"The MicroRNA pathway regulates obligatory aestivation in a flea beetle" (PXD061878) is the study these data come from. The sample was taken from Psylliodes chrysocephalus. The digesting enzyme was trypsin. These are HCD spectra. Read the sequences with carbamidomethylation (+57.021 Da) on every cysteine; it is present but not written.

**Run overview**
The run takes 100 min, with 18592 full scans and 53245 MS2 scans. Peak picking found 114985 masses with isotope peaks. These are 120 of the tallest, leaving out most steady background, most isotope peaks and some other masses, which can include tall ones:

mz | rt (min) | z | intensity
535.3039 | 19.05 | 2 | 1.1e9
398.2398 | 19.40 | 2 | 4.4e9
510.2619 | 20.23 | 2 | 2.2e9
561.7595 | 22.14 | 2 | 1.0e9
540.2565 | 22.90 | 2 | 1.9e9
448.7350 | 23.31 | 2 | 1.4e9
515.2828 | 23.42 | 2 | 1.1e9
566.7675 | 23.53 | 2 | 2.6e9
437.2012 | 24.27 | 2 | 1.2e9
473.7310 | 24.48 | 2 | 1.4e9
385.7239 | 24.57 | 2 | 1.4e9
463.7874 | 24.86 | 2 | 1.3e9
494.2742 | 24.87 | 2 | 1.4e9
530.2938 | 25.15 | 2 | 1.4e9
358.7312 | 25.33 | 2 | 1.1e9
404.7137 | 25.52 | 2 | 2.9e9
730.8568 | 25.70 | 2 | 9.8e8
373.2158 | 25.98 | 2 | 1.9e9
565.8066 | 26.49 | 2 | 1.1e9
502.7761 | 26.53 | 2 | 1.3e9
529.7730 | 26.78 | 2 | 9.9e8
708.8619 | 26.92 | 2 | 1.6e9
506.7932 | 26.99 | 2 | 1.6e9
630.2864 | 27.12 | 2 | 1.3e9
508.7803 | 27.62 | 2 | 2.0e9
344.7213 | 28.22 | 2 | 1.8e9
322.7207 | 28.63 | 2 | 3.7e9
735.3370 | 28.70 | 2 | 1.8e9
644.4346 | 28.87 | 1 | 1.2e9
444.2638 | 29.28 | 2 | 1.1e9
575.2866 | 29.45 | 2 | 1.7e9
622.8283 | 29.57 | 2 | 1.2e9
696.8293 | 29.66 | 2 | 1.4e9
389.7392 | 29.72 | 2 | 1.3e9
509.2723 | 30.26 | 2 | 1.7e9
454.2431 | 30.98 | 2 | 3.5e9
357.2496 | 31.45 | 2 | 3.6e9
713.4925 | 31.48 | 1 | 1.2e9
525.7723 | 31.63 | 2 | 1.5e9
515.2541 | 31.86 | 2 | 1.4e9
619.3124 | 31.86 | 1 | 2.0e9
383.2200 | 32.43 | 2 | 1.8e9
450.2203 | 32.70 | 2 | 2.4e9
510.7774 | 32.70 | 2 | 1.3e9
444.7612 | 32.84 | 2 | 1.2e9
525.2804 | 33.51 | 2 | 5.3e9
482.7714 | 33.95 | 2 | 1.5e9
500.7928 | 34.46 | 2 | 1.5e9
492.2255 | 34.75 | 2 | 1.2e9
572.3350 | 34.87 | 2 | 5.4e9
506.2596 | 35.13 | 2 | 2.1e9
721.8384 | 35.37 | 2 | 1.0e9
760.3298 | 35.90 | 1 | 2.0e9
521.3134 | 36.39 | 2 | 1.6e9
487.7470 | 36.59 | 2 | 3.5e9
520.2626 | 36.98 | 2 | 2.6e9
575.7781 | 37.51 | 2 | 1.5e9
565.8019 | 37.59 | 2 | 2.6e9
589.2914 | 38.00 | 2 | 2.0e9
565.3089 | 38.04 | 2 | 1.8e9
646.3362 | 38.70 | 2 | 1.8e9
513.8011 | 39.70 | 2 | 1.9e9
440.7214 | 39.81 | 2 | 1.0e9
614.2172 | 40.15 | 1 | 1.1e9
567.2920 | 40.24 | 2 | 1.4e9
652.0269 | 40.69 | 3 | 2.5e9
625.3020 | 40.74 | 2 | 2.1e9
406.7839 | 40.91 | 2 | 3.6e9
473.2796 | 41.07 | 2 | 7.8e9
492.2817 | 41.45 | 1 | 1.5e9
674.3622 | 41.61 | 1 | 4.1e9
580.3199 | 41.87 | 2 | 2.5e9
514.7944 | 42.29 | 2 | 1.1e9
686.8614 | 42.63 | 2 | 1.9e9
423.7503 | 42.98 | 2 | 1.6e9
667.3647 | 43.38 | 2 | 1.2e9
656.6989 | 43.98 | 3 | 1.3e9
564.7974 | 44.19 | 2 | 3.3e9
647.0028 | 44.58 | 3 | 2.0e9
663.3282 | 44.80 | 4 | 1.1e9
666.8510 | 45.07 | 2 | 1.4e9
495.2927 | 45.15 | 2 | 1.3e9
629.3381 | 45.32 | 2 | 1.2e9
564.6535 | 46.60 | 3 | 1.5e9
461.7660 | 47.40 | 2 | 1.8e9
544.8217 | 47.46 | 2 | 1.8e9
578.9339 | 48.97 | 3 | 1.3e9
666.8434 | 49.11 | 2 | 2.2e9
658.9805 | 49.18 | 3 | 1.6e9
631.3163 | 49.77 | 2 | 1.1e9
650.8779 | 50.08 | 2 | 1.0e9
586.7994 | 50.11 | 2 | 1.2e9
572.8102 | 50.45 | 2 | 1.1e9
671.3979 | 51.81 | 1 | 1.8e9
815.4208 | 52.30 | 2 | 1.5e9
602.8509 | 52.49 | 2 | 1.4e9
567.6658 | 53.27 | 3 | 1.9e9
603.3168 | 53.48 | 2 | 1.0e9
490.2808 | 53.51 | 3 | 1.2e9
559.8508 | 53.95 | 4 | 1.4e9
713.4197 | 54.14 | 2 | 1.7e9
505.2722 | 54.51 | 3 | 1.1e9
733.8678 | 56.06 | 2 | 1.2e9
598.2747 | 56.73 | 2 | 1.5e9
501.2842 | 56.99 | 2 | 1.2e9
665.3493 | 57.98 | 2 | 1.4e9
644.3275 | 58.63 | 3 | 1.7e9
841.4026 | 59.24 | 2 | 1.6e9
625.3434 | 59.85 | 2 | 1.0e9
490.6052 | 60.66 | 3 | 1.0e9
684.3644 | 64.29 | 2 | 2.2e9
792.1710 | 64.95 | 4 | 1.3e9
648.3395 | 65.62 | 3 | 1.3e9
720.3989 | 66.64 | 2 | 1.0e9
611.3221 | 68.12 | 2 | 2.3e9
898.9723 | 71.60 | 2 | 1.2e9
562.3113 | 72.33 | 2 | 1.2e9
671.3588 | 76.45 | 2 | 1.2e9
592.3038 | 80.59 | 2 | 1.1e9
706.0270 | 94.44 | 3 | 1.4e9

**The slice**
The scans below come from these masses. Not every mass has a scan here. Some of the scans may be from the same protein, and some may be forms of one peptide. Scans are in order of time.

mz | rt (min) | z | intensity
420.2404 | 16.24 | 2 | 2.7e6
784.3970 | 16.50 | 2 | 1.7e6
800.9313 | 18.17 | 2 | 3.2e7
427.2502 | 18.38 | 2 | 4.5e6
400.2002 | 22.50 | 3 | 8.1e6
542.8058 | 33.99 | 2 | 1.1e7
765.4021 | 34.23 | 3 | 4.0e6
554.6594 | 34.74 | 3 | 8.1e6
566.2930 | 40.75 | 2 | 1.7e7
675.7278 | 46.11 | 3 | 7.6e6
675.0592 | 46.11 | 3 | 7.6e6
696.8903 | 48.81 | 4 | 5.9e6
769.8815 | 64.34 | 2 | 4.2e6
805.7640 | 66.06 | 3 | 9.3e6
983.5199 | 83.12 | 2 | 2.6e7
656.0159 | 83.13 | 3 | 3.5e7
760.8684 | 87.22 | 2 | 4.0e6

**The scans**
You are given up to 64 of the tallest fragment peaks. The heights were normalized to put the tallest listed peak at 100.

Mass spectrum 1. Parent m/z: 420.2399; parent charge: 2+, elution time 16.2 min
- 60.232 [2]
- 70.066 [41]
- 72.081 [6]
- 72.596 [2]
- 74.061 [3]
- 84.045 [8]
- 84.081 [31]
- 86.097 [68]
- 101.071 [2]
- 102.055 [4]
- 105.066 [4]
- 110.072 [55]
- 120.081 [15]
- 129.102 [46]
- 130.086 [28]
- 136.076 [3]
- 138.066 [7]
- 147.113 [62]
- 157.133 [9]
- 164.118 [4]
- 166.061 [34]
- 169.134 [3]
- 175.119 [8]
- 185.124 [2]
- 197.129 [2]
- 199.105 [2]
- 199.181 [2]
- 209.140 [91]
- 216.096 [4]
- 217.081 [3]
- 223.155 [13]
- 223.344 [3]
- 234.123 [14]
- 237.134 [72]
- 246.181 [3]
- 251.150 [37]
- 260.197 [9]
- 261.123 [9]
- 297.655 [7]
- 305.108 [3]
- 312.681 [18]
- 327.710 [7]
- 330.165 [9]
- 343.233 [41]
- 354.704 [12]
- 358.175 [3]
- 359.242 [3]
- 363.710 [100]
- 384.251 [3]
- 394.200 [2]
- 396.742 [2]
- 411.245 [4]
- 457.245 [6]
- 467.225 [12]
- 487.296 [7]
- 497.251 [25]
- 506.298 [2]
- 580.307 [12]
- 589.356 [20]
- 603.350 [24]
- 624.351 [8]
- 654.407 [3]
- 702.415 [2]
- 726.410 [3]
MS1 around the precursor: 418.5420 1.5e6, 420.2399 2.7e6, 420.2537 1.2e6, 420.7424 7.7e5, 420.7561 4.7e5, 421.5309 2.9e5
ID: HVPYPVK (0.90)
Annotated peaks:
imm P	70.066
imm V	72.081
imm K-NH3	84.081
imm H	110.072
y1-H2O	129.102
y1-NH3	130.086
imm Y	136.076
y1	147.113
internal-VP-CO	169.134
internal-VP	197.129
a2	209.140
b2	237.134
y2	246.181
internal-PY	261.123
b5++	297.655
y3	343.233
internal-PYP	358.175
internal-VPYP	457.245
b4	497.251
y4	506.298
y5	603.350
y6	702.415
Likely also present: IHSEILK (2+), giving b2 251.150, y2 260.197, b4 467.225, b5 580.307, y5 589.356, y6 726.410

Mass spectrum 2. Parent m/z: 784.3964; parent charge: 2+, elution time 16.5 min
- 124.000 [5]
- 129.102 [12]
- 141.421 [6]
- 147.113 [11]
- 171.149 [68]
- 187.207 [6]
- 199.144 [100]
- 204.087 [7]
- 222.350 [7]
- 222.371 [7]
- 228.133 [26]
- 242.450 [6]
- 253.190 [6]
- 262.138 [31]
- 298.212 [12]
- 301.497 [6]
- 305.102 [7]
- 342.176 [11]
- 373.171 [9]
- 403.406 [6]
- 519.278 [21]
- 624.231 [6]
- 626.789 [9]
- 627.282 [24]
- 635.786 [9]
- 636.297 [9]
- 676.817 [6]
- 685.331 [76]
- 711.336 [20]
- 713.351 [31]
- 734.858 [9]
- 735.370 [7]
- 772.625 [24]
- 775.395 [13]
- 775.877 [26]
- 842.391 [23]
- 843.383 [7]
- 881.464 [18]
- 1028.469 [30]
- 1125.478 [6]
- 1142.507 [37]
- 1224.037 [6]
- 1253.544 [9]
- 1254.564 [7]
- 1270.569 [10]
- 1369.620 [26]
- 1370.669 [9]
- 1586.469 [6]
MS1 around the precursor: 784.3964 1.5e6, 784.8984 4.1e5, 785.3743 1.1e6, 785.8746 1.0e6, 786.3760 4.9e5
ID: VVVQNWEGHKEDK (0.99)
Annotated peaks:
y1-H2O	129.102
y1	147.113
a2	171.149
b2	199.144
internal-VQ	228.133
y2	262.138
b3	298.212
internal-VQN	342.176
y3-H2O	373.171
y4	519.278
y10-H2O++	626.789
y10-NH3++	627.282
y10++	635.786
y11-NH3++	676.817
y11++	685.331
b12++	711.336
y6	713.351
y12++	734.858
p-H2O++	775.395
p-NH3++	775.877
y7	842.391
y8	1028.469
y9-NH3	1125.478
y9	1142.507
y10-NH3	1253.544
y10	1270.569
y11	1369.620

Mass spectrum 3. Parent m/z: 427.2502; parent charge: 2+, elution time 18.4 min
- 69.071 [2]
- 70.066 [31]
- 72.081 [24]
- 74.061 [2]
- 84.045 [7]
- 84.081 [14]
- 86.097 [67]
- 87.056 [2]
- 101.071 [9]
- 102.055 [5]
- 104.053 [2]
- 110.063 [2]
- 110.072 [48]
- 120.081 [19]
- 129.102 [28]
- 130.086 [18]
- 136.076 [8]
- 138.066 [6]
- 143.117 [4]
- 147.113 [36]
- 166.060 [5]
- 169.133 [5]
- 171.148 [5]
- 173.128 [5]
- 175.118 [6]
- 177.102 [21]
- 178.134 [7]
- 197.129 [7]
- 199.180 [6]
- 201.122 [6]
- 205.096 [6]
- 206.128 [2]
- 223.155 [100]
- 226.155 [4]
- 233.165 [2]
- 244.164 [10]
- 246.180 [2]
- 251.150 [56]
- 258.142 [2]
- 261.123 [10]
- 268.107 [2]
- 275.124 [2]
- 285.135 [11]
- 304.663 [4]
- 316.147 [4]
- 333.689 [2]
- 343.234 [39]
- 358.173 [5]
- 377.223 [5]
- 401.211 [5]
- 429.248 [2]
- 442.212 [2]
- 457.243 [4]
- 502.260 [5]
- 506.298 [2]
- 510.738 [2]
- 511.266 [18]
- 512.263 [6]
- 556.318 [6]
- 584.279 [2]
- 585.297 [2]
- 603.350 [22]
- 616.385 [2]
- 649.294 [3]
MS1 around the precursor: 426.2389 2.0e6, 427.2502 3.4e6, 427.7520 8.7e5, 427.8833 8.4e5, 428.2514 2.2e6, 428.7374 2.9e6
ID: HIPYPVK (0.99)
Annotated peaks:
imm P	70.066
imm V	72.081
imm K-NH3	84.081
imm L/I	86.097
imm H	110.072
y1-H2O	129.102
y1-NH3	130.086
imm Y	136.076
y1	147.113
internal-PV-CO	169.133
internal-PV	197.129
a2	223.155
y2	246.180
b2	251.150
internal-PY	261.123
b5++	304.663
y3	343.234
internal-PYP	358.173
internal-PYPV	457.243
y4	506.298
b4	511.266
y5	603.350

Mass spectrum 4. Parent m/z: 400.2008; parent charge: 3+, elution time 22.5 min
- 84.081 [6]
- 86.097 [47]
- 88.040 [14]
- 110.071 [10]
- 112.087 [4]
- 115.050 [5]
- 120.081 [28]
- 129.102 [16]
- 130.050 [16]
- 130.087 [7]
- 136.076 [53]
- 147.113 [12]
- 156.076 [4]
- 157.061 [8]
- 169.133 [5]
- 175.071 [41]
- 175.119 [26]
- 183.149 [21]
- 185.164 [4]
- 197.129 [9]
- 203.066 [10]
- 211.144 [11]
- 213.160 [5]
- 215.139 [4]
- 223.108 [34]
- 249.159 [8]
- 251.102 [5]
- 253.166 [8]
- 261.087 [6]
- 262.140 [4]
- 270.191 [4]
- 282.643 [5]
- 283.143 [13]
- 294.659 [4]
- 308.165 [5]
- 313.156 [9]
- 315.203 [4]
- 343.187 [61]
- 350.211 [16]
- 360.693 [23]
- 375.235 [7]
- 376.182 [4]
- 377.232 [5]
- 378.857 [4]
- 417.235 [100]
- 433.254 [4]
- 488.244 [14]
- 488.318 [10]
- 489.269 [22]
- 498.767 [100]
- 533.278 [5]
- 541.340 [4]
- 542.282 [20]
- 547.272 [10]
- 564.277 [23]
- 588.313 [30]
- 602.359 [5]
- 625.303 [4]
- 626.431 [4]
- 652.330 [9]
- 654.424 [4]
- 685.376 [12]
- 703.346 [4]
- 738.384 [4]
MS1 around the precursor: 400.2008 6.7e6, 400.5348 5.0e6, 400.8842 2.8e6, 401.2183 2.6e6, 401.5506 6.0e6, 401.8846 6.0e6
ID: DSYLRPYER (0.99)
Annotated peaks:
imm L/I	86.097
a1	88.040
imm R-NH3	112.087
imm Y	136.076
a2	175.071
y1	175.119
b2	203.066
internal-SY-CO	223.108
internal-SY	251.102
internal-LR	270.191
y4++	282.643
y5++	360.693
y6++	417.235
internal-YLR	433.254
y7++	498.767
y8-H2O++	533.278
y8++	542.282
y4	564.277
y5-NH3	703.346

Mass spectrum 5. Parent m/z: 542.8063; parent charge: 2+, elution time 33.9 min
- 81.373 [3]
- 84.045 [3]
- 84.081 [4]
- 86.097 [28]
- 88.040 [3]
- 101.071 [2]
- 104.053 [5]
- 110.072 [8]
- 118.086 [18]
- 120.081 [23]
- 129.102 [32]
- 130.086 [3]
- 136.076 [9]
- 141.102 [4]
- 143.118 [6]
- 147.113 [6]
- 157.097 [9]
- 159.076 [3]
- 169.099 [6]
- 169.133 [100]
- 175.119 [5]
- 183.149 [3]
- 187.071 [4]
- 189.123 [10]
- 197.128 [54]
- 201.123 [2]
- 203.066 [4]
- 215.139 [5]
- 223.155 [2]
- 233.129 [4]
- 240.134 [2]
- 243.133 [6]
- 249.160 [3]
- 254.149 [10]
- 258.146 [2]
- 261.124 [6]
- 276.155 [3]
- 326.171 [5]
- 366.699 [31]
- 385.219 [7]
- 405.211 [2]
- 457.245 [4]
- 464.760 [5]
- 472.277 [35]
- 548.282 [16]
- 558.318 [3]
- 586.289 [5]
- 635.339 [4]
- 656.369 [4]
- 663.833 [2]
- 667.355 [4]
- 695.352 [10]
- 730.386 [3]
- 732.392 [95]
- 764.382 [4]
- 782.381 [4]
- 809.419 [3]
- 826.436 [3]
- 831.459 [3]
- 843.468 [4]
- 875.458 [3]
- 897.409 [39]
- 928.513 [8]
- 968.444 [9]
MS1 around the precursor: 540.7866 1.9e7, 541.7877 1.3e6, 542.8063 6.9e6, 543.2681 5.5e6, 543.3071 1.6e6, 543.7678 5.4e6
ID: GVPVPYPVEK (0.99)
Annotated peaks:
imm E-H2O	84.045
imm K-NH3	84.081
a2	129.102
y1-NH3	130.086
imm Y	136.076
y1	147.113
b2	157.097
b3	254.149
y2-H2O	258.146
y2	276.155
internal-PVE	326.171
y6++	366.699
internal-PVPY	457.245
y8++	464.760
y4	472.277
internal-PYPVE	586.289
y5	635.339
y6	732.392
y7	831.459
y8	928.513

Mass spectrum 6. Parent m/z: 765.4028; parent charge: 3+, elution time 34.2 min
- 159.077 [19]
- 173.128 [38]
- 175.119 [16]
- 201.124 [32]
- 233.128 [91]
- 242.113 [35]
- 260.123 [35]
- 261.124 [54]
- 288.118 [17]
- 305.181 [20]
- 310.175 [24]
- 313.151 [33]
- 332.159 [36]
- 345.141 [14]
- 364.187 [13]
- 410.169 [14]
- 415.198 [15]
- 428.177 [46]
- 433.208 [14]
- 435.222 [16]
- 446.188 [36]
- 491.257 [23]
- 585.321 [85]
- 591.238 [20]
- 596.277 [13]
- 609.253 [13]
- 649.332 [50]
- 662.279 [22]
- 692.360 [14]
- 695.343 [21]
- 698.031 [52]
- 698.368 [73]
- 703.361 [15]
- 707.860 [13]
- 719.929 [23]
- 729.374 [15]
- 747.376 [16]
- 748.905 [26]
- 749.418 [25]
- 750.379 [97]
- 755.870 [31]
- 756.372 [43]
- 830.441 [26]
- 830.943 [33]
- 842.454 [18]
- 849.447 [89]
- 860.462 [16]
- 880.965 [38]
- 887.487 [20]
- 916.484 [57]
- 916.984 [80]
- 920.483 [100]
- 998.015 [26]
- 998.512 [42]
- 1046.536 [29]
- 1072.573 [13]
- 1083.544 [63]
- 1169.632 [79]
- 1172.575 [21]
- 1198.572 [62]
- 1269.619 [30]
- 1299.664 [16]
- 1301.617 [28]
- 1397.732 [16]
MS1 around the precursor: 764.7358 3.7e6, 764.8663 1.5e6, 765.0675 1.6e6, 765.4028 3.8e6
ID: LSPYATYVVEPPKHEGTIYK picked at isotope +2 (0.99)
Annotated peaks:
a2	173.128
b2	201.124
internal-EGT	288.118
y2	310.175
internal-PYA	332.159
internal-TYV	364.187
internal-PYAT	433.208
internal-ATYV	435.222
y10++	585.321
y6-H2O	692.360
internal-PYATYV	695.343
y18+++	698.031
y18+++ isotope	698.368
y13++	748.905
y14++	830.441
y14++ isotope	830.943
y15++	880.965
y16++	916.484
y16++ isotope	916.984
y17++	998.015
y17++ isotope	998.512
y18++	1046.536
y9	1072.573
y10	1169.632
b12-H2O	1299.664
y12	1397.732

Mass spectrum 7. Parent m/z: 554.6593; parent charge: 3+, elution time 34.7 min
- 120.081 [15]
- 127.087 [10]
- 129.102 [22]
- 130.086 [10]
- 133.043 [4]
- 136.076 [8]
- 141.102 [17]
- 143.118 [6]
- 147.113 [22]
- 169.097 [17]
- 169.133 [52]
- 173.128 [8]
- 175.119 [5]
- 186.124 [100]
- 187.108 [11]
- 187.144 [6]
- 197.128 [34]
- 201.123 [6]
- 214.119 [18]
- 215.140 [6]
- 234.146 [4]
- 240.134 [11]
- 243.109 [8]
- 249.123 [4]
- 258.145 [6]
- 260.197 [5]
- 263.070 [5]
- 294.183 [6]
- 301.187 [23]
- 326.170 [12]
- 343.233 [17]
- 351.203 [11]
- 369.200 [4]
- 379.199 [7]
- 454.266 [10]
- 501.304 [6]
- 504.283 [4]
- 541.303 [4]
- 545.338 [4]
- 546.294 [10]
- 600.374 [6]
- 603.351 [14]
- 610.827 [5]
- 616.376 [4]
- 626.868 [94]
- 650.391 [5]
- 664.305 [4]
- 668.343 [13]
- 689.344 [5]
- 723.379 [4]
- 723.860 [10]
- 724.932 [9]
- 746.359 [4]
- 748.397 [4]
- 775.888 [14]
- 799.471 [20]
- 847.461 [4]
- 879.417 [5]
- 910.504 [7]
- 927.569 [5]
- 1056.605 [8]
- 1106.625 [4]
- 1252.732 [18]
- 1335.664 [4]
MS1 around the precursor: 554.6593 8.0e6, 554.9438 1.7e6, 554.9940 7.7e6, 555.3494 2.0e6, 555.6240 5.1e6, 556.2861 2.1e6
ID: NVPVPVEKPVPYPVK (0.99)
Annotated peaks:
y1-H2O	129.102
y1-NH3	130.086
imm Y	136.076
y1	147.113
internal-VP-CO	169.133
a2	186.124
internal-VP	197.128
b2	214.119
internal-EK-H2O	240.134
internal-EK	258.145
internal-PVP	294.183
internal-PVE	326.170
y3	343.233
internal-PVEK	454.266
y5	603.351
y11++	626.868
internal-PVPVEK	650.391
y13++	724.932
y7	799.471
y8	927.569
y9	1056.605
y11	1252.732

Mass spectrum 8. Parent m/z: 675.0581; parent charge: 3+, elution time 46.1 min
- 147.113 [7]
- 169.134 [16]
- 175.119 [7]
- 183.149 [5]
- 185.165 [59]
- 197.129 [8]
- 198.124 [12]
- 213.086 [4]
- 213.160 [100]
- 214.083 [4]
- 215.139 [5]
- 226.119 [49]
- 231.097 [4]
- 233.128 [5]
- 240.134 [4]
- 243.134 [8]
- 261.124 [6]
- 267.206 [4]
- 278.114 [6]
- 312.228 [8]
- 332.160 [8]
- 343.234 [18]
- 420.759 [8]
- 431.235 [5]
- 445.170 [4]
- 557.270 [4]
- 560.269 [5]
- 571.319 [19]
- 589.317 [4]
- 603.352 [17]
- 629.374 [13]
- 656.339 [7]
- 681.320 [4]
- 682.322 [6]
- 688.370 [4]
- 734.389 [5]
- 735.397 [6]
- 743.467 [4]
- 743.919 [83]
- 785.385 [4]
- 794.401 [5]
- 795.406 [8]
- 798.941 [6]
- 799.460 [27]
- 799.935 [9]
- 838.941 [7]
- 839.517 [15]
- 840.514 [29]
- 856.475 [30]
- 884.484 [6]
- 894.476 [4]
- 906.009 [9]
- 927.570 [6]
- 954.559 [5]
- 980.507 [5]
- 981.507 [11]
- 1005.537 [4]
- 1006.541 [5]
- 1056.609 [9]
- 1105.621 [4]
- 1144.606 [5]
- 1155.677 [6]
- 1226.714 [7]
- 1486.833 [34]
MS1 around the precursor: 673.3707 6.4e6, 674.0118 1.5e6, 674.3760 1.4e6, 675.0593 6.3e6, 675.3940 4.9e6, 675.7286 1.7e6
ID: VLVPQPYAVEKPVPYPVK (0.99)
Annotated peaks:
y1	147.113
internal-VP-CO	169.134
a2	185.165
internal-VP	197.129
internal-PQ-CO	198.124
b2	213.160
internal-PQ	226.119
internal-PY-CO	233.128
internal-PY	261.124
b3	312.228
internal-PYA	332.160
y3	343.234
internal-PQPYA	557.270
internal-PYAVE	560.269
y15+++	571.319
y5	603.352
internal-PQPYAV	656.339
internal-PYAVEK	688.370
y13++	743.919
y14-H2O++	798.941
y15++	856.475
y16++	906.009
y8	927.570
y9	1056.609
y10	1155.677
y11	1226.714
y13	1486.833

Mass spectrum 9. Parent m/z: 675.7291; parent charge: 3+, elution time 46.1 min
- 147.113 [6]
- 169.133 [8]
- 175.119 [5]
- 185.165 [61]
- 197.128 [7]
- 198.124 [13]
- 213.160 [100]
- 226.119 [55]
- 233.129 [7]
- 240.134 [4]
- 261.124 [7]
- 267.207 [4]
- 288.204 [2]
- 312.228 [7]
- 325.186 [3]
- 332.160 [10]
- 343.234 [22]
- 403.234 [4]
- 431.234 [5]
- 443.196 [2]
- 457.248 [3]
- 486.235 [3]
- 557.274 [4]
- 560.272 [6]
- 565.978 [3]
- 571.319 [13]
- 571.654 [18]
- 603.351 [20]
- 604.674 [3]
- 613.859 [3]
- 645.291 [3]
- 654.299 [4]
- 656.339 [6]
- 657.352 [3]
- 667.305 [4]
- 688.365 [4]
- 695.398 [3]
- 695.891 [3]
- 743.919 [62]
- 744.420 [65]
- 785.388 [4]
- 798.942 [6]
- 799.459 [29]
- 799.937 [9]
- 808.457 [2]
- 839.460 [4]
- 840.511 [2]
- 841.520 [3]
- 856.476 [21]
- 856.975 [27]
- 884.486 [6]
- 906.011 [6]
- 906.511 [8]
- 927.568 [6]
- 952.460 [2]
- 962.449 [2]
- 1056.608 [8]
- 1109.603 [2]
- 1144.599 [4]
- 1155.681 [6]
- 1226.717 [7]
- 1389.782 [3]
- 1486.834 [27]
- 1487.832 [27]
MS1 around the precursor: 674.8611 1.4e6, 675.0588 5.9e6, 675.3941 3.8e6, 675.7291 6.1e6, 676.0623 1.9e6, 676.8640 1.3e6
ID: VLVPQPYAVEKPVPYPVK picked at isotope +2 (0.99)
Annotated peaks:
y1	147.113
internal-VP-CO	169.133
a2	185.165
internal-VP	197.128
internal-PQ-CO	198.124
b2	213.160
internal-PQ	226.119
internal-PY-CO	233.129
internal-PY	261.124
b3	312.228
internal-VPQ	325.186
internal-PYA	332.160
y3	343.234
internal-PVPY	457.248
internal-PQPY	486.235
internal-PQPYA	557.274
internal-PYAVE	560.272
y15+++	571.319
y15+++ isotope	571.654
y5	603.351
y11++	613.859
internal-PQPYAV	656.339
internal-PYAVEK	688.365
y12++	695.398
y13++	743.919
y13++ isotope	744.420
y14-H2O++	798.942
y15++	856.476
y15++ isotope	856.975
y16++	906.011
y16++ isotope	906.511
y8	927.568
y9	1056.608
y10	1155.681
y11	1226.717
y12	1389.782
y13	1486.834
y13 isotope	1487.832

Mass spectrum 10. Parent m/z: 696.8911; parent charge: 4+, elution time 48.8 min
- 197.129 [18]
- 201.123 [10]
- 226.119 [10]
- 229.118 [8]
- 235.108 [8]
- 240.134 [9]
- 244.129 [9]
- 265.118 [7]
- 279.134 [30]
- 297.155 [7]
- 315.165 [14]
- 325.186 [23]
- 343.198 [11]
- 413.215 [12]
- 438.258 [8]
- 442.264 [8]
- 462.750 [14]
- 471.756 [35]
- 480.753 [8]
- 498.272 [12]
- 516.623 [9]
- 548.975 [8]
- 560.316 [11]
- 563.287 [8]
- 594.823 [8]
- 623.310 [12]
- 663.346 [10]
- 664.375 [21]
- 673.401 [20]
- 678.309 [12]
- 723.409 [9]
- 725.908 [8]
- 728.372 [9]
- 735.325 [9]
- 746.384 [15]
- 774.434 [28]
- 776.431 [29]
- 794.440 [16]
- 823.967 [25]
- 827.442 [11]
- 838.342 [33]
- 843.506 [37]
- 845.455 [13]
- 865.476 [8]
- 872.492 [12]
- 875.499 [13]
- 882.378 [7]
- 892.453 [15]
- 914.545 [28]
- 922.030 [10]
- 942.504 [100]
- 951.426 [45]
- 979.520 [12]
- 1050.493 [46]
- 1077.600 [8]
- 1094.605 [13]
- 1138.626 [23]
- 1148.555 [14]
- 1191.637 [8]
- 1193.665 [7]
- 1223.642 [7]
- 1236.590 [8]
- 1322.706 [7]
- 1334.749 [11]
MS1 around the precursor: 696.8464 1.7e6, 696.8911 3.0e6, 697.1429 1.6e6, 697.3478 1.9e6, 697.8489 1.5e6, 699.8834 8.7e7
ID: VPVDRPYPVAVEKPVPVPVDRPVPY (0.99)
Annotated peaks:
b2	197.129
internal-VE-CO	201.123
internal-VE	229.118
y2	279.134
b8++	462.750
y8++	471.756
b14+++	516.623
b6	664.375
y13-NH3++	723.409
b13++	725.908
y6-H2O	728.372
y6	746.384
b14++	774.434
b15++	823.967
b7	827.442
y7	845.455
b16++	872.492
b17++	922.030
y8	942.504
b20++	1077.600
b10	1094.605
y10	1138.626
b11	1193.665
b12	1322.706
y12	1334.749

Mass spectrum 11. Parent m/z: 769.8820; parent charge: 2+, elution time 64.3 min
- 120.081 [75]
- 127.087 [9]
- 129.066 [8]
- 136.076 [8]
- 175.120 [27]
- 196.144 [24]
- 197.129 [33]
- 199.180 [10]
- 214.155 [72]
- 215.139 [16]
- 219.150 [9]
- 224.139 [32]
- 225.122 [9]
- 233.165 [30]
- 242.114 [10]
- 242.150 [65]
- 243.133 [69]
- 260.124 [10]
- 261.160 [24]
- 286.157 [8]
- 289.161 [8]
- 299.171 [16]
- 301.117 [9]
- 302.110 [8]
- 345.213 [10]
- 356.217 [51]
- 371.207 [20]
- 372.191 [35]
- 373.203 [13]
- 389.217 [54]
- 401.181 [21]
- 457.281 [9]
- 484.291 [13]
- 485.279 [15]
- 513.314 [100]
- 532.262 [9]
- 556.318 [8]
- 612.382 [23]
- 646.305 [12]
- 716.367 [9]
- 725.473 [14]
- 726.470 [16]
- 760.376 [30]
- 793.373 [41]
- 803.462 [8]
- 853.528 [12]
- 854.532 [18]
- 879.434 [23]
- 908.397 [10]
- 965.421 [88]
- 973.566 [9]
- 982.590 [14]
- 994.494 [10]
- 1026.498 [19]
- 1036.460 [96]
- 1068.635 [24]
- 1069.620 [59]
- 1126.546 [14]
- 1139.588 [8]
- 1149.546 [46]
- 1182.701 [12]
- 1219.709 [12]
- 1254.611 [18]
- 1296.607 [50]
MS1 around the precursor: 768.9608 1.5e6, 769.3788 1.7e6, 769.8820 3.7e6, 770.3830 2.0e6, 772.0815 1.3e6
ID: QLFLAGDFNGWNR picked at isotope +1 (0.99)
Annotated peaks:
imm F	120.081
internal-AG	129.066
y1	175.120
a2	214.155
b2-H2O	224.139
b2-NH3	225.122
internal-LF-CO	233.165
b2	242.150
internal-LF	261.160
y2	289.161
b3-H2O	371.207
b3-NH3	372.191
b3	389.217
b4-H2O	484.291
b4-NH3	485.279
y4	532.262
b5-NH3	556.318
y5	646.305
p-H2O++	760.376
y6	793.373
y7	908.397
y8	965.421
y9	1036.460
y10	1149.546
y11	1296.607

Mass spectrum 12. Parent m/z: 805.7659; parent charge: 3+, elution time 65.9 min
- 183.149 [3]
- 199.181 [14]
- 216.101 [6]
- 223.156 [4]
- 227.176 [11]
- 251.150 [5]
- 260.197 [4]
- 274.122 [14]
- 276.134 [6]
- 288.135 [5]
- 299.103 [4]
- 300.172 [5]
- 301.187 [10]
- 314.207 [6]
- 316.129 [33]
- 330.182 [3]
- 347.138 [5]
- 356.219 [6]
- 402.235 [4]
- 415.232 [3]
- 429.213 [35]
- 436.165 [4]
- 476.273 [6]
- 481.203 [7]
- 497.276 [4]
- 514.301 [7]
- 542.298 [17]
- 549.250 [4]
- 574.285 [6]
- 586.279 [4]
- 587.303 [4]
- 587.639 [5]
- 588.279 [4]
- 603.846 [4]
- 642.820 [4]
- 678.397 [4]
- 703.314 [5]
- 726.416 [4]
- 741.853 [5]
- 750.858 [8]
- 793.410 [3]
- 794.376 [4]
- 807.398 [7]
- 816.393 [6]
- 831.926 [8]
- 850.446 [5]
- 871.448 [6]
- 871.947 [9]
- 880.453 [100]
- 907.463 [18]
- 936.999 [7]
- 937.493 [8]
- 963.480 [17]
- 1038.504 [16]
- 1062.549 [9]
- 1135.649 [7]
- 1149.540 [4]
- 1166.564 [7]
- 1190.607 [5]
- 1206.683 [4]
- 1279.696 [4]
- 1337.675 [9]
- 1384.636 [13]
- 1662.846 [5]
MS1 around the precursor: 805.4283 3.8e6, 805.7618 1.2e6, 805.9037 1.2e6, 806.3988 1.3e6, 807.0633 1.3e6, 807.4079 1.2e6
ID: WELILPPNGDGSPAIQHLSEIK picked at isotope +1 (0.90)
Annotated peaks:
internal-LI-CO	199.181
internal-HL-CO	223.156
internal-LI	227.176
internal-HL	251.150
y2	260.197
a2	288.135
b2	316.129
internal-ELI	356.219
b3	429.213
y4	476.273
internal-PPNGD	481.203
a4	514.301
b4	542.298
y6	726.416
y16++	831.926
y17-H2O++	871.448
y17-NH3++	871.947
y17++	880.453
y18++	936.999
y18++ isotope	937.493
y10	1135.649
y12	1279.696
y16	1662.846

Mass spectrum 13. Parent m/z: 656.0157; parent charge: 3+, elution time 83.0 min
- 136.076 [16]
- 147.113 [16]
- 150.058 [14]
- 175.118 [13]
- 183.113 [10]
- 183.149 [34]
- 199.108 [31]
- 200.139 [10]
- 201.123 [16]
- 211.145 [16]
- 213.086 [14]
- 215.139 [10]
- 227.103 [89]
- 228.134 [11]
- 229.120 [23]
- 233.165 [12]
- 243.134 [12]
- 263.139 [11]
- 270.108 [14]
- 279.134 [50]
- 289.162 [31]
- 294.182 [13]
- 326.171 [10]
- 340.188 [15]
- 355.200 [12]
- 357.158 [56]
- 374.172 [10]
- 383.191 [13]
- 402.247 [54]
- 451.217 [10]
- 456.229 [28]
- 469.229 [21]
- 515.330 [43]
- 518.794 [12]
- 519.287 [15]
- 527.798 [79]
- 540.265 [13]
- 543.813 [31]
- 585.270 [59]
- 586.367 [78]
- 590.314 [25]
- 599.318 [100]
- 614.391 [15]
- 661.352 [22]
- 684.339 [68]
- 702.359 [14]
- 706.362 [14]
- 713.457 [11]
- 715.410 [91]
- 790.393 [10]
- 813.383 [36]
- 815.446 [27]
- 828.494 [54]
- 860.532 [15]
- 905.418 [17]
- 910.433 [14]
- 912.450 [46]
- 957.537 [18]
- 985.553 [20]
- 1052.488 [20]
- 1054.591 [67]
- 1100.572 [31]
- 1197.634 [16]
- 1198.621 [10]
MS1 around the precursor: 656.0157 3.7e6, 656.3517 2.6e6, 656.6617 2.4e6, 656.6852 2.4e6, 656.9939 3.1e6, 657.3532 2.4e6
ID: LDPMQVEVPEIEALLNR (0.99)
Annotated peaks:
y1	175.118
internal-PE-CO	199.108
internal-QV-CO	200.139
a2	201.123
internal-DP	213.086
internal-EI-CO	215.139
internal-PE	227.103
internal-QV	228.134
b2	229.120
internal-EI	243.134
y2	289.162
b3	326.171
internal-PEI	340.188
internal-PMQ	357.158
y3	402.247
internal-PMQV	456.229
internal-PEIE	469.229
y4	515.330
y9-H2O++	518.794
y9-NH3++	519.287
y9++	527.798
internal-PEIEA	540.265
b5	585.270
y5	586.367
b6	684.339
y6	715.410
b7	813.383
y7	828.494
b8	912.450
y8	957.537
y9	1054.591
Likely also present: FSNLLMPIFDEAADAVSK (3+), giving y1 147.113, y6 590.314, y7 661.352, b6 706.362, y8 790.393, y9 905.418, y10 1052.488

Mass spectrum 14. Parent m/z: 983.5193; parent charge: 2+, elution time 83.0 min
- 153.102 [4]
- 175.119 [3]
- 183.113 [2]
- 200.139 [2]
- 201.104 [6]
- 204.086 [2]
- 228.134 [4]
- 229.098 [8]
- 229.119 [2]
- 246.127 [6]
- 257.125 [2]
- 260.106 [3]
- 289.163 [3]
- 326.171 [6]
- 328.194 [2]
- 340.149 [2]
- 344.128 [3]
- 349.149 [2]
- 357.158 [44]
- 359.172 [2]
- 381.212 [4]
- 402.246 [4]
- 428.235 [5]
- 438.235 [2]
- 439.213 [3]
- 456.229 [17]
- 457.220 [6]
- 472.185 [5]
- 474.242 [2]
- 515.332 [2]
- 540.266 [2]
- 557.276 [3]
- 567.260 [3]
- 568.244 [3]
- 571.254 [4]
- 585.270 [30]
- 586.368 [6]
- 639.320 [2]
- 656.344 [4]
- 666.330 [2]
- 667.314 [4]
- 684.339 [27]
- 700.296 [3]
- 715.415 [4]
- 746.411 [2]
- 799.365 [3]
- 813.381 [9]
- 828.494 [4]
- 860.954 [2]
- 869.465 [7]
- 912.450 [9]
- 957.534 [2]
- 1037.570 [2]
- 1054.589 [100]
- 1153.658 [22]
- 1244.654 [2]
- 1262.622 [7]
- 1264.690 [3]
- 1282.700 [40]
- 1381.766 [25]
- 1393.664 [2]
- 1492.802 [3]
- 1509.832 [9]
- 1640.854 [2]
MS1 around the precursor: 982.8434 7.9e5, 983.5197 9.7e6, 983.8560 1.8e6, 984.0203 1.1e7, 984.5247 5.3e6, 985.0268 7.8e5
The same neutral mass as scan 13, at another charge and at about the same time. Shared peaks include scan 13's y2, y3, y4, y5, y6, y7, y8 and y9.
ID: LDPMQVEVPEIEALLNR (0.99)
Annotated peaks:
y1	175.119
internal-QV-CO	200.139
internal-QV	228.134
b2	229.119
internal-MQ	260.106
y2	289.163
b3	326.171
internal-DPM	344.128
internal-PMQ	357.158
y3	402.246
internal-PMQV	456.229
internal-DPMQ	472.185
y4	515.332
internal-PEIEA	540.266
a5	557.276
b5-H2O	567.260
b5-NH3	568.244
b5	585.270
y5	586.368
a6	656.344
b6-H2O	666.330
b6-NH3	667.314
b6	684.339
y6	715.415
y13-H2O++	746.411
b7	813.381
y7	828.494
y15-NH3++	860.954
y15++	869.465
b8	912.450
y8	957.534
y9-NH3	1037.570
y9	1054.589
y10	1153.658
y11-H2O	1264.690
y11	1282.700
y12	1381.766
y13-NH3	1492.802
y13	1509.832
y14	1640.854

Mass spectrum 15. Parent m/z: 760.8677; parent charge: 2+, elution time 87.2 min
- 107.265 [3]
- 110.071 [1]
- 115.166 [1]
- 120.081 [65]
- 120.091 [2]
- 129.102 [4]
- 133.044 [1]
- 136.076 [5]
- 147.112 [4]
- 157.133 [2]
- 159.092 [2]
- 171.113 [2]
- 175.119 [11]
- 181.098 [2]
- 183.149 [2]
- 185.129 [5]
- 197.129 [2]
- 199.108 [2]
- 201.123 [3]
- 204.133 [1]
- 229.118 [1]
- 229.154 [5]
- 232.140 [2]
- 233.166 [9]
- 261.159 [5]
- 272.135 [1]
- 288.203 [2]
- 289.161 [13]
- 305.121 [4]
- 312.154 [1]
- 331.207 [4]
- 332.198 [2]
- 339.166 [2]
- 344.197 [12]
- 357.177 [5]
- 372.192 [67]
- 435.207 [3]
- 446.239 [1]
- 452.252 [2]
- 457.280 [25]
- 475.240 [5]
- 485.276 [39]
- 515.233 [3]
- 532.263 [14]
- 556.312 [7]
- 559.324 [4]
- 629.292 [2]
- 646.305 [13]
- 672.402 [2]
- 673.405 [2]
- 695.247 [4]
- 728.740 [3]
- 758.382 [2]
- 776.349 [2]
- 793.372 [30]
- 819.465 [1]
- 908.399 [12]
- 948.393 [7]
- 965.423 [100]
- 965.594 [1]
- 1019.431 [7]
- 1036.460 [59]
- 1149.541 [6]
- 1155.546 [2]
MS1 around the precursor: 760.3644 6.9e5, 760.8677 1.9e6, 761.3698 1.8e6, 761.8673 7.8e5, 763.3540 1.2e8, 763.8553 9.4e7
ID: [-17.0265]-QLFLAGDFNGWNR (0.99)
Annotated peaks:
imm F	120.081
internal-LA-CO	157.133
imm W	159.092
y1	175.119
internal-LA	185.129
a2	197.129
internal-LF-CO	233.166
internal-LF	261.159
y2-NH3	272.135
y2	289.161
internal-FLA	332.198
a3	344.197
internal-LAGD	357.177
b3	372.192
a4	457.280
y3	475.240
b4	485.276
y4-NH3	515.233
y4	532.263
b5	556.312
y5	646.305
y6-NH3	776.349
y6	793.372
y7	908.399
y8-NH3	948.393
y8	965.423
y9-NH3	1019.431
y9	1036.460
y10	1149.541

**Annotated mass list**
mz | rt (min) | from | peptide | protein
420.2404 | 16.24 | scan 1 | HVPYPVK | Uncharacterized protein (A0A9P0D1D2)
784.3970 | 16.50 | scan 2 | VVVQNWEGHKEDK | 1,4-alpha-glucan branching enzyme (A0A9P0GJT3)
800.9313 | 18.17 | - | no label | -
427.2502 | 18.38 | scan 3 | HIPYPVK | Uncharacterized protein (A0A9P0D1D2)
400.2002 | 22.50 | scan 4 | DSYLRPYER | 1,4-alpha-glucan branching enzyme (A0A9P0GJT3)
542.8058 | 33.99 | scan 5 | GVPVPYPVEK | Uncharacterized protein (A0A9P0D1D2)
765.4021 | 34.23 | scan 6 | LSPYATYVVEPPKHEGTIYK picked at isotope +2 | 1,4-alpha-glucan branching enzyme (A0A9P0GJT3)
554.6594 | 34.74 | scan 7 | NVPVPVEKPVPYPVK | Uncharacterized protein (A0A9P0D1D2)
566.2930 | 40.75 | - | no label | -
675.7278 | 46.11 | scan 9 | VLVPQPYAVEKPVPYPVK picked at isotope +2 | Uncharacterized protein (A0A9P0D1D2)
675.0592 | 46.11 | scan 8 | VLVPQPYAVEKPVPYPVK | Uncharacterized protein (A0A9P0D1D2)
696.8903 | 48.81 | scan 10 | VPVDRPYPVAVEKPVPVPVDRPVPY | Uncharacterized protein (A0A9P0D1D2)
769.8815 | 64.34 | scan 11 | QLFLAGDFNGWNR picked at isotope +1 | 1,4-alpha-glucan branching enzyme (A0A9P0GJT3)
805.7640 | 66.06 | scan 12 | WELILPPNGDGSPAIQHLSEIK picked at isotope +1 | 1,4-alpha-glucan branching enzyme (A0A9P0GJT3)
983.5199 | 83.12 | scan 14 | LDPMQVEVPEIEALLNR | 1,4-alpha-glucan branching enzyme (A0A9P0GJT3)
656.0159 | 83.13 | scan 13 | LDPMQVEVPEIEALLNR | 1,4-alpha-glucan branching enzyme (A0A9P0GJT3)
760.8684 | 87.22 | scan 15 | [-17.0265]-QLFLAGDFNGWNR | 1,4-alpha-glucan branching enzyme (A0A9P0GJT3)

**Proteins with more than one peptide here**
- Scans 1, 3, 5, 7, 8, 9 and 10: 6 peptides of Uncharacterized protein (PSYICH_LOCUS12090, A0A9P0D1D2). These scans cover residues 112-121, 130-154, 200-206, 266-280 and 327-351 of its 398 residues.
- Scans 2, 4, 6, 11, 12, 13, 14 and 15: 6 peptides of 1,4-alpha-glucan branching enzyme (PSYICH_LOCUS12677, A0A9P0GJT3). These scans cover residues 8-33, 87-99 and 112-166 of its 692 residues.